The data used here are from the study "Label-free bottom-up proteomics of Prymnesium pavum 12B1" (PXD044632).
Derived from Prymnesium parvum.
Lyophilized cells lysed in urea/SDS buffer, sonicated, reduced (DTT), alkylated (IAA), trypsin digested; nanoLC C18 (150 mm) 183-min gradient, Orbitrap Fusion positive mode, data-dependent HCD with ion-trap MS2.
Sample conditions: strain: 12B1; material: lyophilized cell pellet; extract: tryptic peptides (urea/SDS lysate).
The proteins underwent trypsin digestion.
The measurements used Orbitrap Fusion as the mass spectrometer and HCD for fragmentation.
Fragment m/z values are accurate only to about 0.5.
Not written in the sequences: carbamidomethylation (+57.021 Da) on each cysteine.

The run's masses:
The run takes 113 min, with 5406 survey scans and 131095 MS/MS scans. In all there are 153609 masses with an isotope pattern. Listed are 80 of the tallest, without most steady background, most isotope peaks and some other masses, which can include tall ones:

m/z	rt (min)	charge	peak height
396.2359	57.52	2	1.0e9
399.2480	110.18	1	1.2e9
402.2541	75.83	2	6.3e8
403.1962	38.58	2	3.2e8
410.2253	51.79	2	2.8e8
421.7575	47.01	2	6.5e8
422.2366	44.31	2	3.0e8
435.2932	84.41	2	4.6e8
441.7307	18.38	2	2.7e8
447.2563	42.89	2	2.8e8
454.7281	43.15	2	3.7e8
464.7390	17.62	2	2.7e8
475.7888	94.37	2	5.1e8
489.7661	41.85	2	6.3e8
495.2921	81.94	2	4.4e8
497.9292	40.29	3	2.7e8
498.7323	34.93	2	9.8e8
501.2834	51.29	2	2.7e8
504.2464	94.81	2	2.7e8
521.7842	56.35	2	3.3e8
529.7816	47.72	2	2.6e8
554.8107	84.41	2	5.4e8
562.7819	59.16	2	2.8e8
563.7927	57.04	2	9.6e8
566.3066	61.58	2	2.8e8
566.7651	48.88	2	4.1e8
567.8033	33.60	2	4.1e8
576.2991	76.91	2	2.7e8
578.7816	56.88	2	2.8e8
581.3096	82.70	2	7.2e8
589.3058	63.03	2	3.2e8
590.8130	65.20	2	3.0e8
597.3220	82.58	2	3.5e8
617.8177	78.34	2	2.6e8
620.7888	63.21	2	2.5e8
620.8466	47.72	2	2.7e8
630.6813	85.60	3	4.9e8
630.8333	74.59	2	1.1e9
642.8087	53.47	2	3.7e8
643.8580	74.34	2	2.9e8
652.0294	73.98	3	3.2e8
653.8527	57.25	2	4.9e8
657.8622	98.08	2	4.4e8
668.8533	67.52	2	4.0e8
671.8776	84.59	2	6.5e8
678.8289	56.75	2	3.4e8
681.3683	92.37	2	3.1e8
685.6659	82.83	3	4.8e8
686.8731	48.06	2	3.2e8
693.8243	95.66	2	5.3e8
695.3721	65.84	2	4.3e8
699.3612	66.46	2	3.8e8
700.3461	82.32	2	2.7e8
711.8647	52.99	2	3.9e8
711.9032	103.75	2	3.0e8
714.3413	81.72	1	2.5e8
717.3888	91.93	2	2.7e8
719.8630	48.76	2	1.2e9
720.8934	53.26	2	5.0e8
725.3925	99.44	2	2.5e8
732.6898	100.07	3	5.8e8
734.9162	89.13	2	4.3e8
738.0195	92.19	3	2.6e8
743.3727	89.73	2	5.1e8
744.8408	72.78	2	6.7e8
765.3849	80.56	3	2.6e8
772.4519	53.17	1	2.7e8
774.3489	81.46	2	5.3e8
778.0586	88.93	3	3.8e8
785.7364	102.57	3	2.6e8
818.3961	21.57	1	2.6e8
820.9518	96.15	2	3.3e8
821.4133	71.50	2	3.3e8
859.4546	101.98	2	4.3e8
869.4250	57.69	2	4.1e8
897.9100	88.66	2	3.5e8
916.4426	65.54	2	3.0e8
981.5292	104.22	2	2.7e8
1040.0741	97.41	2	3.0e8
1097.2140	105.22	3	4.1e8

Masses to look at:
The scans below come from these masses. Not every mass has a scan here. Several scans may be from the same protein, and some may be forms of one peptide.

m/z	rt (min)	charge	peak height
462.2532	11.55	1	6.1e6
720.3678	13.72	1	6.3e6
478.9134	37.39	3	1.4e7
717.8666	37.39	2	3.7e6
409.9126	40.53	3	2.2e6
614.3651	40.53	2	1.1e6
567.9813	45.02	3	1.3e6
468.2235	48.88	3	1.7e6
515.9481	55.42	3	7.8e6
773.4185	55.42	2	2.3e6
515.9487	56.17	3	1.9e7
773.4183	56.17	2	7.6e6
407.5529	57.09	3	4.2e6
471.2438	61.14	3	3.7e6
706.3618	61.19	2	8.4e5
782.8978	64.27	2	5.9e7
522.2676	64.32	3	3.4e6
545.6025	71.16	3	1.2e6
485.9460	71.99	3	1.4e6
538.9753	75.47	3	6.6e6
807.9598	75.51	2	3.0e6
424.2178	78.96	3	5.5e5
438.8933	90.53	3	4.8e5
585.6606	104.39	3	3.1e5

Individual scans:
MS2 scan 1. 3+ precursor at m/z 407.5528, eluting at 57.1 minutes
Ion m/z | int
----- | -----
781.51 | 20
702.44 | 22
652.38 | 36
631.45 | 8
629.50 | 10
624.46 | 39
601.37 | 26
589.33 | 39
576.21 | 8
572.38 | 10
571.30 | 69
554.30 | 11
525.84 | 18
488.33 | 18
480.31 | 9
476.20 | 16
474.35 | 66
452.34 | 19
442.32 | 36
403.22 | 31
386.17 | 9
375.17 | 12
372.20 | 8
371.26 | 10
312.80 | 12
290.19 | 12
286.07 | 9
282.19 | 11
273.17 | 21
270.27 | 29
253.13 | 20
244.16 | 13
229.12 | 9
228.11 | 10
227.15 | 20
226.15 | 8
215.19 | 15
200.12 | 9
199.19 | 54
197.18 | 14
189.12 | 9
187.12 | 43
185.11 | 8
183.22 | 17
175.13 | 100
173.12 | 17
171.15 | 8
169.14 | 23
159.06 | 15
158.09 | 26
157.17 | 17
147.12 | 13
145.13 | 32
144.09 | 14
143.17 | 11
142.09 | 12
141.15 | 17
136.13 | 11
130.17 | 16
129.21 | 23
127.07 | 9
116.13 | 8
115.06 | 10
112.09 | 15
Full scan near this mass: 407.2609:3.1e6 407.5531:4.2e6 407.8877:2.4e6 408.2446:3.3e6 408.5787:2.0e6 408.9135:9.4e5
Peak identities: 175.13 y1, 403.22 y3, 589.33 y4, 702.44 y5, 157.17 y1-18, 158.09 y1-17, 386.17 y3-17, 129.21 a1
Peptide call: RQSFLWVER (likely, 75%)

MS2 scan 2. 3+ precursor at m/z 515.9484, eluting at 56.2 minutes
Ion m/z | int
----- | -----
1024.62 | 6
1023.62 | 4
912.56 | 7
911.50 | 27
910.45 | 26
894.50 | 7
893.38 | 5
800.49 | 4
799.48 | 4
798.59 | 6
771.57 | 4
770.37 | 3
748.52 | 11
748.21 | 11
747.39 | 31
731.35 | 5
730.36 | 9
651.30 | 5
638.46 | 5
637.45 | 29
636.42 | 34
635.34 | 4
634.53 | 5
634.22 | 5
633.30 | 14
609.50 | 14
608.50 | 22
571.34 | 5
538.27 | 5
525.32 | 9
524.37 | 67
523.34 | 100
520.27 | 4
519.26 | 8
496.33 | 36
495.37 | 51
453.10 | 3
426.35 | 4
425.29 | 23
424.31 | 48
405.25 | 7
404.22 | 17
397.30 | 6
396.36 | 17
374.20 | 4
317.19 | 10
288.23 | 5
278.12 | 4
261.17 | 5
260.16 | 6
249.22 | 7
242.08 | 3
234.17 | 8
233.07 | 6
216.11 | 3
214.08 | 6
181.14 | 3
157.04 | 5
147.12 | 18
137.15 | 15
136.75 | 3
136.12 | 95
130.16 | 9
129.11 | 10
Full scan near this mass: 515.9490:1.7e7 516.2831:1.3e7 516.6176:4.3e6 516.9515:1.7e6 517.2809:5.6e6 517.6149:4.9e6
Peak identities: 147.12 y1, 260.16 y2, 317.19 y3, 404.22 y4, 519.26 y5, 633.30 y6, 747.39 y7, 374.20 y7^2, 910.45 y8, 1023.62 y9, 214.08 b2, 424.31 b4, 523.34 b5, 636.42 b6, 730.36 y7-17, 893.38 y8-17, 396.36 a4, 495.37 a5, 608.50 a6, 129.11 a1 or y1-18, 136.12 immonium Y, 634.22 y6 13C, 731.35 y7-17 13C, 748.21 y7 13C
Peptide call: RGPLVIYNNDSGIK (confident, 99%)

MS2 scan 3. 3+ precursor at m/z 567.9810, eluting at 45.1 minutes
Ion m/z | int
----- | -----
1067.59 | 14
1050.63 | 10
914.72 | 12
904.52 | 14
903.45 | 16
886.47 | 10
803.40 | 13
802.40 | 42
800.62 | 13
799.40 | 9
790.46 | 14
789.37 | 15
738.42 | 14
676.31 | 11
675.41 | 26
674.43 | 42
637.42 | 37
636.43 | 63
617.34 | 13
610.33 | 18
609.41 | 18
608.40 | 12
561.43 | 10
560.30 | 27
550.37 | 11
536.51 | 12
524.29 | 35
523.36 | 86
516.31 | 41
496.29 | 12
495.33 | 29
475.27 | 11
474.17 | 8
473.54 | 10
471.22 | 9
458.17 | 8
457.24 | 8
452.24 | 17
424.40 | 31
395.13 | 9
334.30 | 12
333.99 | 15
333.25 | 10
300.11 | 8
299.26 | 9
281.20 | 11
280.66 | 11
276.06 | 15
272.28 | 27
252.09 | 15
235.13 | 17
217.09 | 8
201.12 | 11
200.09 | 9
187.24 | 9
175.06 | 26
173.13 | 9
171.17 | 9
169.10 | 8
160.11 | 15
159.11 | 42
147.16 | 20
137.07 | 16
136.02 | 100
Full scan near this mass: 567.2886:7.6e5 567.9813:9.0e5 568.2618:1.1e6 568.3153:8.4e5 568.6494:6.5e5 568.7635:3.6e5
Relative to scan 2, this peptide measures about 156.10 Da heavier. Shared peaks include scan 2's b4, b5 and b6. Shifted by that mass, divided by the ion's charge: that scan's y4 to 560.30 (y5 here), y5 to 675.41 (y6 here), y6 to 789.37 (y7 here), y7 to 903.45 (y8 here), y7^2 to 452.24 (y8^2 here).
Peak identities: 175.06 y1, 560.30 y5, 280.66 y5^2, 675.41 y6, 789.37 y7, 395.13 y7^2, 903.45 y8, 452.24 y8^2, 516.31 y14^3, 424.40 b4, 523.36 b5, 636.43 b6, 799.40 b7, 457.24 b8^2, 886.47 y8-17, 495.33 a5, 608.40 a6, 136.02 immonium Y, 524.29 b5 13C, 561.43 y5 13C, 676.31 y6 13C
Peptide call: RGPLVIYNNDSGIKR (confident, 99%)

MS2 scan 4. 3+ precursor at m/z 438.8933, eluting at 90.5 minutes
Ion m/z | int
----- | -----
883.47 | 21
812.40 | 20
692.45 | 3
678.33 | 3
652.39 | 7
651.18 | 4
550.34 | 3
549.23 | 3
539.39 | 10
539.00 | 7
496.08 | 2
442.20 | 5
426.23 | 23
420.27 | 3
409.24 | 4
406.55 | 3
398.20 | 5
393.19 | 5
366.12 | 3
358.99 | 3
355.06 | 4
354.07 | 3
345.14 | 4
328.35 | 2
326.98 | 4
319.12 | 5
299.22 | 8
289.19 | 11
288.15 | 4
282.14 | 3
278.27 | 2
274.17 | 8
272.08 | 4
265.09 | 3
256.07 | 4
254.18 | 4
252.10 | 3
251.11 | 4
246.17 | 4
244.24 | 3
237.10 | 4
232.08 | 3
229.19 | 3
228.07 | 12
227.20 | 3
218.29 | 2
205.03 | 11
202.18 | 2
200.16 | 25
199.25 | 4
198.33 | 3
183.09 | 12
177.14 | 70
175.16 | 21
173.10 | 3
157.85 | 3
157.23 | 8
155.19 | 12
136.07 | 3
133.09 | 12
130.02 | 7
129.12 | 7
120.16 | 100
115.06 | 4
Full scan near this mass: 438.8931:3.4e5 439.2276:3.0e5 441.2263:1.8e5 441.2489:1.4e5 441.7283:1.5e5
Peak identities: 175.16 y1, 289.19 y2, 426.23 y3, 539.39 y4, 652.39 y5, 812.40 y6, 883.47 y7, 442.20 y7^2, 205.03 b2, 319.12 b3, 409.24 y3-17, 177.14 a2, 120.16 immonium F
Peptide call: GFNLACLLHNR (confident, 99%)

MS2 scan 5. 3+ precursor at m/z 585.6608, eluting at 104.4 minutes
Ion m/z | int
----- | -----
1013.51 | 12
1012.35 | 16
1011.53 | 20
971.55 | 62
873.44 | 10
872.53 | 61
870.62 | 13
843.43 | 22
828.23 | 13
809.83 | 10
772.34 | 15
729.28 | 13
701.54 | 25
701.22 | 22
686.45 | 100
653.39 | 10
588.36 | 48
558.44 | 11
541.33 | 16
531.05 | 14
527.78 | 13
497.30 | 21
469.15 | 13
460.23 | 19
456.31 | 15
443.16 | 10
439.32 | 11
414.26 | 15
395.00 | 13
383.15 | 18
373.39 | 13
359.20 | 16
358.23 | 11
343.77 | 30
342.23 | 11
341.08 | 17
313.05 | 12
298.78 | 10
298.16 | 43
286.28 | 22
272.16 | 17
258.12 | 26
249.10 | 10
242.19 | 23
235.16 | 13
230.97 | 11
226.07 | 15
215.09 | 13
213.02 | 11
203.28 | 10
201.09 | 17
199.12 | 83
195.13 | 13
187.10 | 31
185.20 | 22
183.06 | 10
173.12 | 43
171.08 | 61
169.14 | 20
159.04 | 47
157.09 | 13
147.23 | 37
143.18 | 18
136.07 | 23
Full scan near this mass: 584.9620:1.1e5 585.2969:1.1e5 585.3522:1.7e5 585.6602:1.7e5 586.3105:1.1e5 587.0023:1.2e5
Peak identities: 147.23 y1, 460.23 y4, 588.36 y6, 772.34 y8, 843.43 y9, 971.55 y10, 159.04 b2, 558.44 b6, 527.78 b11^2, 258.12 y2-17, 653.39 b7-18
Peptide call: ASQSLALLQAALGAGQQK (confident, 99%)

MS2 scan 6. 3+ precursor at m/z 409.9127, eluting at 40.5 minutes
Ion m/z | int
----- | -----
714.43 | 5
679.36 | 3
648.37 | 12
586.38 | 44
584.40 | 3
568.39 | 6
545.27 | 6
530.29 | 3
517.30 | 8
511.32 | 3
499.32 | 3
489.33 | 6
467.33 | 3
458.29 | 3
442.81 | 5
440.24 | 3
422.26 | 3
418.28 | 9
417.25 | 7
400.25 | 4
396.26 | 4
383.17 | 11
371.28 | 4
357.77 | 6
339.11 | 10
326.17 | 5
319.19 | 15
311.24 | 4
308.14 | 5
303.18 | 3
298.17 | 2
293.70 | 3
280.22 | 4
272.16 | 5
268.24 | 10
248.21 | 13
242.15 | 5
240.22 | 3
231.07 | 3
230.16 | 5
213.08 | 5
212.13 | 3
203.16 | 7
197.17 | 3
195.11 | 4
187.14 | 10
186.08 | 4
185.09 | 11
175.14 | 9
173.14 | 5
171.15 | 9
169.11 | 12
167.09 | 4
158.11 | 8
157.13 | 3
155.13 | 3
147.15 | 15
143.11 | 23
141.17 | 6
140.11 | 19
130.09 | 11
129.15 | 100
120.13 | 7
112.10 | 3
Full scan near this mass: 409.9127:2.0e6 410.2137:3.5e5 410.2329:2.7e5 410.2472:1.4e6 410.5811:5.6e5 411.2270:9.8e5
Peak identities: 147.15 y1, 248.21 y2, 319.19 y3, 418.28 y4, 489.33 y5, 586.38 y6, 293.70 y6^2, 714.43 y7, 357.77 y7^2, 442.81 y9^2, 499.32 y10^2, 129.15 y1-18, 230.16 y2-18, 400.25 y4-18, 213.08 b2-18, 326.17 b3-18, 383.17 b4-18, 203.16 a2
Peptide call: ETLGLKPAVATK (confident, 99%)

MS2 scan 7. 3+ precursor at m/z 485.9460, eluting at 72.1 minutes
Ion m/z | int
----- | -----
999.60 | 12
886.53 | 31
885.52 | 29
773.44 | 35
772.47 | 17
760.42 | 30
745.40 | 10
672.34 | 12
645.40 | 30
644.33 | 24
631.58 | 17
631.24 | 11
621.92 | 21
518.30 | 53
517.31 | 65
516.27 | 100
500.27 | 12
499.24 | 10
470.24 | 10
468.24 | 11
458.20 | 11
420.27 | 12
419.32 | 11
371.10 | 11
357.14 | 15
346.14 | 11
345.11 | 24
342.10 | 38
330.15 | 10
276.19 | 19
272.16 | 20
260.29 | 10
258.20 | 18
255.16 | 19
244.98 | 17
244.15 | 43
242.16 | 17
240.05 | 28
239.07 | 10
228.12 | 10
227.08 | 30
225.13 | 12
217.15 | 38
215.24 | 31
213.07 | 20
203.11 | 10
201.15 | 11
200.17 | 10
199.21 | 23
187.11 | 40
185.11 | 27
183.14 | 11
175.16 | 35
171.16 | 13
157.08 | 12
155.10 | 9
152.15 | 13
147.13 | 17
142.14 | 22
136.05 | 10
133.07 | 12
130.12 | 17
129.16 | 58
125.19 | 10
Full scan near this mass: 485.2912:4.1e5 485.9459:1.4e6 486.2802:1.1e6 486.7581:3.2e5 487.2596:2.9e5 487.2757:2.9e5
Peak identities: 175.16 y1, 419.32 y3, 516.27 y4, 644.33 y5, 772.47 y6, 885.52 y7, 500.27 y8^2, 672.34 y11^2, 215.24 b2, 330.15 b3, 458.20 b4, 157.08 y1-18, 499.24 y4-17, 187.11 a2
Peptide call: LTDQLLQKPPFR (confident, 98%)

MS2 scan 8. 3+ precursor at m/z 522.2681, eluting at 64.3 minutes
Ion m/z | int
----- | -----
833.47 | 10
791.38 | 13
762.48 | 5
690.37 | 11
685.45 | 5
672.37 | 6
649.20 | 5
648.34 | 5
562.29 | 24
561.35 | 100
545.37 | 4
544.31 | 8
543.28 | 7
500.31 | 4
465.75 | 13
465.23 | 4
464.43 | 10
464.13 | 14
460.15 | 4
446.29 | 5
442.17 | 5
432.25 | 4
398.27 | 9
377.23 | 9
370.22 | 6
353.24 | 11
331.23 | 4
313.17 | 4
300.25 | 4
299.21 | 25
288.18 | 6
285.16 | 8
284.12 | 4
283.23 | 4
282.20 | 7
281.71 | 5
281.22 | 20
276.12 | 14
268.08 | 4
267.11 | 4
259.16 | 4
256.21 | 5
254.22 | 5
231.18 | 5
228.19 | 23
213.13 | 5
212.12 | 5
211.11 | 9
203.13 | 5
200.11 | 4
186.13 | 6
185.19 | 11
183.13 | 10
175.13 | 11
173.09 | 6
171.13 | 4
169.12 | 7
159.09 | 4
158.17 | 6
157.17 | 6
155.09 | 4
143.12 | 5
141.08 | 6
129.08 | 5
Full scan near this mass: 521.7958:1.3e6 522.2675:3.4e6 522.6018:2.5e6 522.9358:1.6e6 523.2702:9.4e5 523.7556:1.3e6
Peak identities: 175.13 y1, 276.12 y2, 377.23 y3, 464.13 y4, 561.35 y5, 690.37 y6, 791.38 y7, 228.19 b2, 299.21 b3, 398.27 b4, 157.17 y1-18, 259.16 y2-17, 446.29 y4-18, 543.28 y5-18, 544.31 y5-17, 672.37 y6-18, 211.11 b2-17, 281.22 b3-18 or y5^2, 562.29 y5 13C
Peptide call: LNAVFGTATEPSTTR (confident, 99%)

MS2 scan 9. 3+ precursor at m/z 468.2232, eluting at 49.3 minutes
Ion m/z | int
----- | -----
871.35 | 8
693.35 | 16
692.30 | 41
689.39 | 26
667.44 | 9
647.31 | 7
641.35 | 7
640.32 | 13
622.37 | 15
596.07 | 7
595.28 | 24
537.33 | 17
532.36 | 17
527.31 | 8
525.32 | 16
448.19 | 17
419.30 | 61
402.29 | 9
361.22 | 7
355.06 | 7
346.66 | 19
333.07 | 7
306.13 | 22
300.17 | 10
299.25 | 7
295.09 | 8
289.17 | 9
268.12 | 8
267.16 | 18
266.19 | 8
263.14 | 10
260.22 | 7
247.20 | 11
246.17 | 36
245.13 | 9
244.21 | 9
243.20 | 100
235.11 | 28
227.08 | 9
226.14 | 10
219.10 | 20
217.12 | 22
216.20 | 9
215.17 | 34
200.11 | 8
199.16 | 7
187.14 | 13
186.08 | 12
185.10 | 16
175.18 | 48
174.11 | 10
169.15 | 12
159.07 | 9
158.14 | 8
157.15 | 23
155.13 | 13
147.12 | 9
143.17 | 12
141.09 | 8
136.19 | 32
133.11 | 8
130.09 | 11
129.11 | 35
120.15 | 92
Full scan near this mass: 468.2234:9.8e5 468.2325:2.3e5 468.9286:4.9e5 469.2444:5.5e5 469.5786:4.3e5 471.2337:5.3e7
Peak identities: 175.18 y1, 306.13 y2, 419.30 y3, 532.36 y4, 647.31 y5, 300.17 b3, 199.16 b4^2, 871.35 b8, 157.15 y1-18, 289.17 y2-17, 402.29 y3-17, 169.15 b2-17
Peptide call: GKNPEDDDILMR (confident, 99%)

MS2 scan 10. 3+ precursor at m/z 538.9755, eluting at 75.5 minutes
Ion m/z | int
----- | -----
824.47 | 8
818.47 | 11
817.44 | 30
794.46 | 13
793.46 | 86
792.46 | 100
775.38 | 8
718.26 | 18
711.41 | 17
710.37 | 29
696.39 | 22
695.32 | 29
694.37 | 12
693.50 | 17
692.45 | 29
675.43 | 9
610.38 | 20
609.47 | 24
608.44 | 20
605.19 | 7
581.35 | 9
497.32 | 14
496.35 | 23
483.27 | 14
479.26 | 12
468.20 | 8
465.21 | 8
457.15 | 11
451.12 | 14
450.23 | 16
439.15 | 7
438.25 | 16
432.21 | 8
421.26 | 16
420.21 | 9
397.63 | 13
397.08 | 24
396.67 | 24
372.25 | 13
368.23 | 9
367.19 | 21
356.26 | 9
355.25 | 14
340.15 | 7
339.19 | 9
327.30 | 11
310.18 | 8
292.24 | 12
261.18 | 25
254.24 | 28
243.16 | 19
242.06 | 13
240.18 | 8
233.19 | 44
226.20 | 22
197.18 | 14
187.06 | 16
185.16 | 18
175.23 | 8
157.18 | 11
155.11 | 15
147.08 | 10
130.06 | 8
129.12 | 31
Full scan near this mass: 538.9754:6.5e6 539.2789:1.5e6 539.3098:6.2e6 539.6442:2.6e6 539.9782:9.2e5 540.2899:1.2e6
Peak identities: 147.08 y1, 310.18 y2, 438.25 y3, 608.44 y5, 695.32 y6, 792.46 y7, 396.67 y7^2, 243.16 b2, 496.35 b5, 609.47 b6, 710.37 b7, 129.12 y1-18, 420.21 y3-18, 421.26 y3-17, 775.38 y7-17, 479.26 b5-17, 711.41 b7 13C
Peptide call: NKPGVITLPSGLQYK (confident, 99%)

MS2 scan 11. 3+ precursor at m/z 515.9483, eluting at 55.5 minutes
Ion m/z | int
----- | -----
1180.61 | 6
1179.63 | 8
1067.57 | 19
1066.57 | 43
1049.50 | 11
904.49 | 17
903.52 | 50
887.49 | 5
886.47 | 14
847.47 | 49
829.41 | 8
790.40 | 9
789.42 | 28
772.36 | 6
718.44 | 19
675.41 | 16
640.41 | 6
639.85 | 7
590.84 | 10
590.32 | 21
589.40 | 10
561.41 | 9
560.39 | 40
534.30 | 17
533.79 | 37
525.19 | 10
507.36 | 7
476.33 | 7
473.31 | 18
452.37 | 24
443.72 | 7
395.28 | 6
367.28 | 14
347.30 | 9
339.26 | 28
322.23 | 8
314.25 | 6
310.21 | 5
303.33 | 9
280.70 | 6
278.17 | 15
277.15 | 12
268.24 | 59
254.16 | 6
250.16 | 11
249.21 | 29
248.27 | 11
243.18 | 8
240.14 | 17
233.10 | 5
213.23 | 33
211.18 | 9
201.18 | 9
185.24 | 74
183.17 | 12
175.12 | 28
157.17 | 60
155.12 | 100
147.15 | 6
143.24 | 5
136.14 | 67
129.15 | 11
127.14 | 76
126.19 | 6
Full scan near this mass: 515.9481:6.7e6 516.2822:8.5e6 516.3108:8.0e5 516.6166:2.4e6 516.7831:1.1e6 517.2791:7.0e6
Against scan 3, the neutral mass is about 156.10 Da lighter. Recurring here: that scan's y1, y5, y5^2, y6, y7, y7^2 and y8. Shifted by that mass: scan 3's b4 to 268.24 (b3 here), b5 to 367.28 (b4 here).
Peak identities: 175.12 y1, 303.33 y2, 473.31 y4, 560.39 y5, 280.70 y5^2, 675.41 y6, 789.42 y7, 395.28 y7^2, 903.52 y8, 1066.57 y9, 533.79 y9^2, 1179.63 y10, 590.32 y10^2, 639.85 y11^2, 155.12 b2, 268.24 b3, 367.28 b4, 322.23 b6^2, 157.17 y1-18, 772.36 y7-17, 886.47 y8-17, 1049.50 y9-17, 127.14 a2, 240.14 a3, 339.26 a4, 452.37 y8^2 or a5, 136.14 immonium Y, 561.41 y5 13C, 790.40 y7 13C, 887.49 y8-17 13C, 904.49 y8 13C, 1067.57 y9 13C, 1180.61 y10 13C
Peptide call: GPLVIYNNDSGIKR (confident, 99%)

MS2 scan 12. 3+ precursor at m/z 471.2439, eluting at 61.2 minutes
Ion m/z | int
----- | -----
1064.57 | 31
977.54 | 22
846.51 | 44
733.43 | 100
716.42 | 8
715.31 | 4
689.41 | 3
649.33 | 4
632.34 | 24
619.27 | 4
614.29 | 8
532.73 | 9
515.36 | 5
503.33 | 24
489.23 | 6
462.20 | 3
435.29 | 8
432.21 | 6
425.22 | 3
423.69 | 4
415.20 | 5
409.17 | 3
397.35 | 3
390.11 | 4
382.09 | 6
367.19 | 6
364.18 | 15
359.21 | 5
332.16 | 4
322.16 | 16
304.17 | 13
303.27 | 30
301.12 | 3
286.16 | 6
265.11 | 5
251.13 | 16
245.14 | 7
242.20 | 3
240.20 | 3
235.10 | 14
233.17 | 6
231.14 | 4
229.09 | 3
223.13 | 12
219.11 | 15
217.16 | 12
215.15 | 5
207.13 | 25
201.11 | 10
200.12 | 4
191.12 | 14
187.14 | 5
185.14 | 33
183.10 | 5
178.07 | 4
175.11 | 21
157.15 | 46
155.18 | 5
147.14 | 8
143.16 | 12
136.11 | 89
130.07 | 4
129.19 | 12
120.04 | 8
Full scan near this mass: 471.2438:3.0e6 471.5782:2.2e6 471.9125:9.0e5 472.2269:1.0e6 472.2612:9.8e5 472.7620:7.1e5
Peak identities: 175.11 y1, 303.27 y2, 432.21 y3, 503.33 y4, 632.34 y5, 733.43 y6, 367.19 y6^2, 846.51 y7, 423.69 y7^2, 977.54 y8, 489.23 y8^2, 1064.57 y9, 532.73 y9^2, 185.14 b2, 435.29 b4, 619.27 b11^2, 716.42 y6-17, 157.15 a2 or y1-18, 136.11 immonium Y
Peptide call: IAYSMITEAEKR (confident, 99%)

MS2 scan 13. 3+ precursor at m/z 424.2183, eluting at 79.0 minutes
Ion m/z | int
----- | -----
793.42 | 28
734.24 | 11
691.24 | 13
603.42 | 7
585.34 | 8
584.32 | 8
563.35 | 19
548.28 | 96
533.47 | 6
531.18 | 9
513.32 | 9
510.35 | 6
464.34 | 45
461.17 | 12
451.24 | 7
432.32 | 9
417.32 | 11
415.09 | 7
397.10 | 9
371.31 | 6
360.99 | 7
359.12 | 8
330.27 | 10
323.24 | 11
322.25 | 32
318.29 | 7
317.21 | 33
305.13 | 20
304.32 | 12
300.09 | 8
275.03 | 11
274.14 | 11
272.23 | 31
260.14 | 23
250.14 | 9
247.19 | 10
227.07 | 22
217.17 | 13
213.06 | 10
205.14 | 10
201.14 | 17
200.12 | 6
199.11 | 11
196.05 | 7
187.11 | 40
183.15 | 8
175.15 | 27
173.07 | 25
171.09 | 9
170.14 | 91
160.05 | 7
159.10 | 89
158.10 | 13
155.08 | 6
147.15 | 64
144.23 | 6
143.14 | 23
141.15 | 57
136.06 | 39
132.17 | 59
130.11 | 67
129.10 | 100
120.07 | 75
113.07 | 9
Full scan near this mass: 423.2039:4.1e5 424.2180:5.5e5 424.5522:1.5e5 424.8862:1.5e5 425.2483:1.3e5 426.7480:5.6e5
Peak identities: 147.15 y1, 260.14 y2, 317.21 y3, 464.34 y4, 563.35 y5, 793.42 y7, 397.10 y7^2, 129.10 y1-18, 322.25 a2, 461.17 b3-17 or y8^2, 120.07 immonium F, 136.06 immonium Y, 159.10 immonium W
Peptide call: WYKDDVFGLK (confident, 99%)

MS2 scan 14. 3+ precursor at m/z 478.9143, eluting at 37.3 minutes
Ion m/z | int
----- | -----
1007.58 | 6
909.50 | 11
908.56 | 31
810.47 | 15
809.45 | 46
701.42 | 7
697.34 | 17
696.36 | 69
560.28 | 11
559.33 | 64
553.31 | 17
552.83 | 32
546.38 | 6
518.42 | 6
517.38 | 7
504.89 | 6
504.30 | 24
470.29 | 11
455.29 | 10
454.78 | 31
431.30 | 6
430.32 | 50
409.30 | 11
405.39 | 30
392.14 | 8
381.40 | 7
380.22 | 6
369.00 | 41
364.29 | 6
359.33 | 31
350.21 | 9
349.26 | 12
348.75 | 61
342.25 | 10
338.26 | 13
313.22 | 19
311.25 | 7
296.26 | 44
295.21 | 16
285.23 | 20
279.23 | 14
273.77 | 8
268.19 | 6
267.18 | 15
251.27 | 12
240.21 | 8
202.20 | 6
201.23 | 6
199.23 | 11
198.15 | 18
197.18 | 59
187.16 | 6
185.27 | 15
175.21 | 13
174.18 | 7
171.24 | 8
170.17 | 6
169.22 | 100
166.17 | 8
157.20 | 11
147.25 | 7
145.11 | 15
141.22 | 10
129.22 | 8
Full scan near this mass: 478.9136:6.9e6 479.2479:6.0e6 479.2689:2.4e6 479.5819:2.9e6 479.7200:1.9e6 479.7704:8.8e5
Peak identities: 175.21 y1, 359.33 y3, 430.32 y4, 559.33 y5, 696.36 y6, 348.75 y6^2, 809.45 y7, 405.39 y7^2, 908.56 y8, 454.78 y8^2, 1007.58 y9, 504.30 y9^2, 552.83 y10^2, 369.00 y10^3, 187.16 b2, 157.20 y1-18, 342.25 y3-17, 431.30 y4 13C, 560.28 y5 13C, 697.34 y6 13C, 810.47 y7 13C, 909.50 y8 13C
Peptide call: EGGSPVVLHEAPSR (confident, 99%)

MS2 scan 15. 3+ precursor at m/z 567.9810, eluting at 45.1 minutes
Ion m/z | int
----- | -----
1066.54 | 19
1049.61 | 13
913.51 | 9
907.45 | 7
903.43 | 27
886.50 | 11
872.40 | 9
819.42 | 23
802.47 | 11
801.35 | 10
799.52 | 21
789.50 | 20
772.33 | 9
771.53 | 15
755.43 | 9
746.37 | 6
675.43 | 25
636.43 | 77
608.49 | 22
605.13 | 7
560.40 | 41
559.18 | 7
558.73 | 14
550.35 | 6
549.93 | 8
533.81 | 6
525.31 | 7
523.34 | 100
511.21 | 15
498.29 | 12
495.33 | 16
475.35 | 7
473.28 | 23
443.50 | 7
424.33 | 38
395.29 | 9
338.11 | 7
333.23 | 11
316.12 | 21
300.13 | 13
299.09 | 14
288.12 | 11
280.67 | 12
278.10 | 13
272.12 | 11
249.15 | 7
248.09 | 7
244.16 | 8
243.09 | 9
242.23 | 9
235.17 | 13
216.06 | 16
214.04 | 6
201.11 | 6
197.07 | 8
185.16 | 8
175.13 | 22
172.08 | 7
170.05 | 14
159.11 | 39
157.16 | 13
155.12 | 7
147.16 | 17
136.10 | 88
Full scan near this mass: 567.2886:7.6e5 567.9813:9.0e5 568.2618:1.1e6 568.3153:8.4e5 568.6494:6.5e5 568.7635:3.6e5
The same precursor as scan 3 and at about the same time. The peaks in common include that scan's b7, y1, y5, y5^2, y6, y7, y7^2 and y8.
Peak identities: 175.13 y1, 473.28 y4, 560.40 y5, 280.67 y5^2, 675.43 y6, 338.11 y6^2, 789.50 y7, 395.29 y7^2, 903.43 y8, 1066.54 y9, 533.81 y9^2, 214.04 b2, 424.33 b4, 523.34 b5, 636.43 b6, 799.52 b7, 913.51 b8, 157.16 y1-18, 886.50 y8-17, 197.07 b2-17, 755.43 b14-18^2, 495.33 a5, 608.49 a6, 136.10 immonium Y
Peptide call: RGPLVIYNNDSGIKR (confident, 99%)

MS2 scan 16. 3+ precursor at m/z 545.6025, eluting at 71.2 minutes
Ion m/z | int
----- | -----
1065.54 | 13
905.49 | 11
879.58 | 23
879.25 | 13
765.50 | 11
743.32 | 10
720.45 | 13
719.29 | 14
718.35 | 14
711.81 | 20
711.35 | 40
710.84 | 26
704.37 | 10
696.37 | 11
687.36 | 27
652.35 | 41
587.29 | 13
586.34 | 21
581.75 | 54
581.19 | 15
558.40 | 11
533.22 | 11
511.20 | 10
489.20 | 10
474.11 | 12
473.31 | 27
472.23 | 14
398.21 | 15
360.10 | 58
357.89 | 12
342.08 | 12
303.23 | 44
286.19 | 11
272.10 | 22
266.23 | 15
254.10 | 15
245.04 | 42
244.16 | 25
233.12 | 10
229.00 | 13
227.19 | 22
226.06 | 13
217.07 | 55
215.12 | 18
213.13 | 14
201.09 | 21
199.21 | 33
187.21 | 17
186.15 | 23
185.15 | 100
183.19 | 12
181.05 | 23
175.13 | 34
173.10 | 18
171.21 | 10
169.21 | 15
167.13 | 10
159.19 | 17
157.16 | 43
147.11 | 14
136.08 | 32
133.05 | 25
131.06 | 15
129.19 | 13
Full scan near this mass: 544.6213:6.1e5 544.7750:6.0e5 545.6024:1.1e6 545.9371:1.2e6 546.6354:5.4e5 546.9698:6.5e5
Peak identities: 175.13 y1, 303.23 y2, 489.20 y4, 652.35 y5, 765.50 y6, 879.58 y7, 1065.54 y9, 533.22 y9^2, 581.75 y10^2, 245.04 b2, 360.10 b3, 473.31 b4, 157.16 y1-18, 286.19 y2-17, 472.23 y4-17, 342.08 b3-18, 217.07 a2, 136.08 immonium Y
Peptide call: DEDLPSVNIYADKR (confident, 99%)

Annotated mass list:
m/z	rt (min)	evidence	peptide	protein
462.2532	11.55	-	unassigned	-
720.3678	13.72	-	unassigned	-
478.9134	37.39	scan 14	EGGSPVVLHEAPSR	a variant or close relative of Uncharacterized protein (A0AB34IIT3)
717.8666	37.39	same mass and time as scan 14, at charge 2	EGGSPVVLHEAPSR	a variant or close relative of Uncharacterized protein (A0AB34IIT3)
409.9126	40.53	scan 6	ETLGLKPAVATK	PDZ domain-containing protein (A0AB34J0D3)
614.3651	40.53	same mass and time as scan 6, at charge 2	ETLGLKPAVATK	PDZ domain-containing protein (A0AB34J0D3)
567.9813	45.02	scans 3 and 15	RGPLVIYNNDSGIKR	Large ribosomal subunit protein uL4 C-terminal domain-containing protein (A0AB34IED7)
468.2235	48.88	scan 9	GKNPEDDDILMR	Eukaryotic translation initiation factor 3 subunit D (A0AB34K1L3)
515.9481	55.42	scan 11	GPLVIYNNDSGIKR	Large ribosomal subunit protein uL4 C-terminal domain-containing protein (A0AB34IED7)
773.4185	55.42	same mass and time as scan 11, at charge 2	GPLVIYNNDSGIKR	Large ribosomal subunit protein uL4 C-terminal domain-containing protein (A0AB34IED7)
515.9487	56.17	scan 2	RGPLVIYNNDSGIK	Large ribosomal subunit protein uL4 C-terminal domain-containing protein (A0AB34IED7)
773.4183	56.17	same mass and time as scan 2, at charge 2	RGPLVIYNNDSGIK	Large ribosomal subunit protein uL4 C-terminal domain-containing protein (A0AB34IED7)
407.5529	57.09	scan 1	RQSFLWVER (uncertain)	-
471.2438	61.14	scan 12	IAYSMITEAEKR	Cysteine synthase (A0AB34IZ40)
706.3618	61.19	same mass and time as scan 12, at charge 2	IAYSMITEAEKR	Cysteine synthase (A0AB34IZ40)
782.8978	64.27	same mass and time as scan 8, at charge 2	LNAVFGTATEPSTTR	Large ribosomal subunit protein uL4 C-terminal domain-containing protein (A0AB34IED7)
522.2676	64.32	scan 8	LNAVFGTATEPSTTR	Large ribosomal subunit protein uL4 C-terminal domain-containing protein (A0AB34IED7)
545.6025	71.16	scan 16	DEDLPSVNIYADKR	PDZ domain-containing protein (A0AB34J0D3)
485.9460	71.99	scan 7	LTDQLLQKPPFR	TRAF3-interacting protein 1 (A0AB34K6D4)
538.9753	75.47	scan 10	NKPGVITLPSGLQYK	peptidylprolyl isomerase (A0AB34JHT7)
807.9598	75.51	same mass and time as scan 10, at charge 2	NKPGVITLPSGLQYK	peptidylprolyl isomerase (A0AB34JHT7)
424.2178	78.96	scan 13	WYKDDVFGLK	Palmitoyl-protein thioesterase 1 (A0AB34K2U7)
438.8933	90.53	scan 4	GFNLACLLHNR	Peptidase A1 domain-containing protein (A0AB34K7M6)
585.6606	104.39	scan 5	ASQSLALLQAALGAGQQK	ubiquitinyl hydrolase 1 (A0AB34IED0)

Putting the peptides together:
- Scans 2, 3, 8, 11 and 15: 4 peptides of Large ribosomal subunit protein uL4 C-terminal domain-containing protein (AB1Y20_014226, A0AB34IED7). These scans cover residues 202-216 and 257-271 of its 378 residues.
- Scans 6 and 16: 2 peptides of PDZ domain-containing protein (AB1Y20_005704, A0AB34J0D3). These scans cover residues 438-449 and 517-530 of its 642 residues.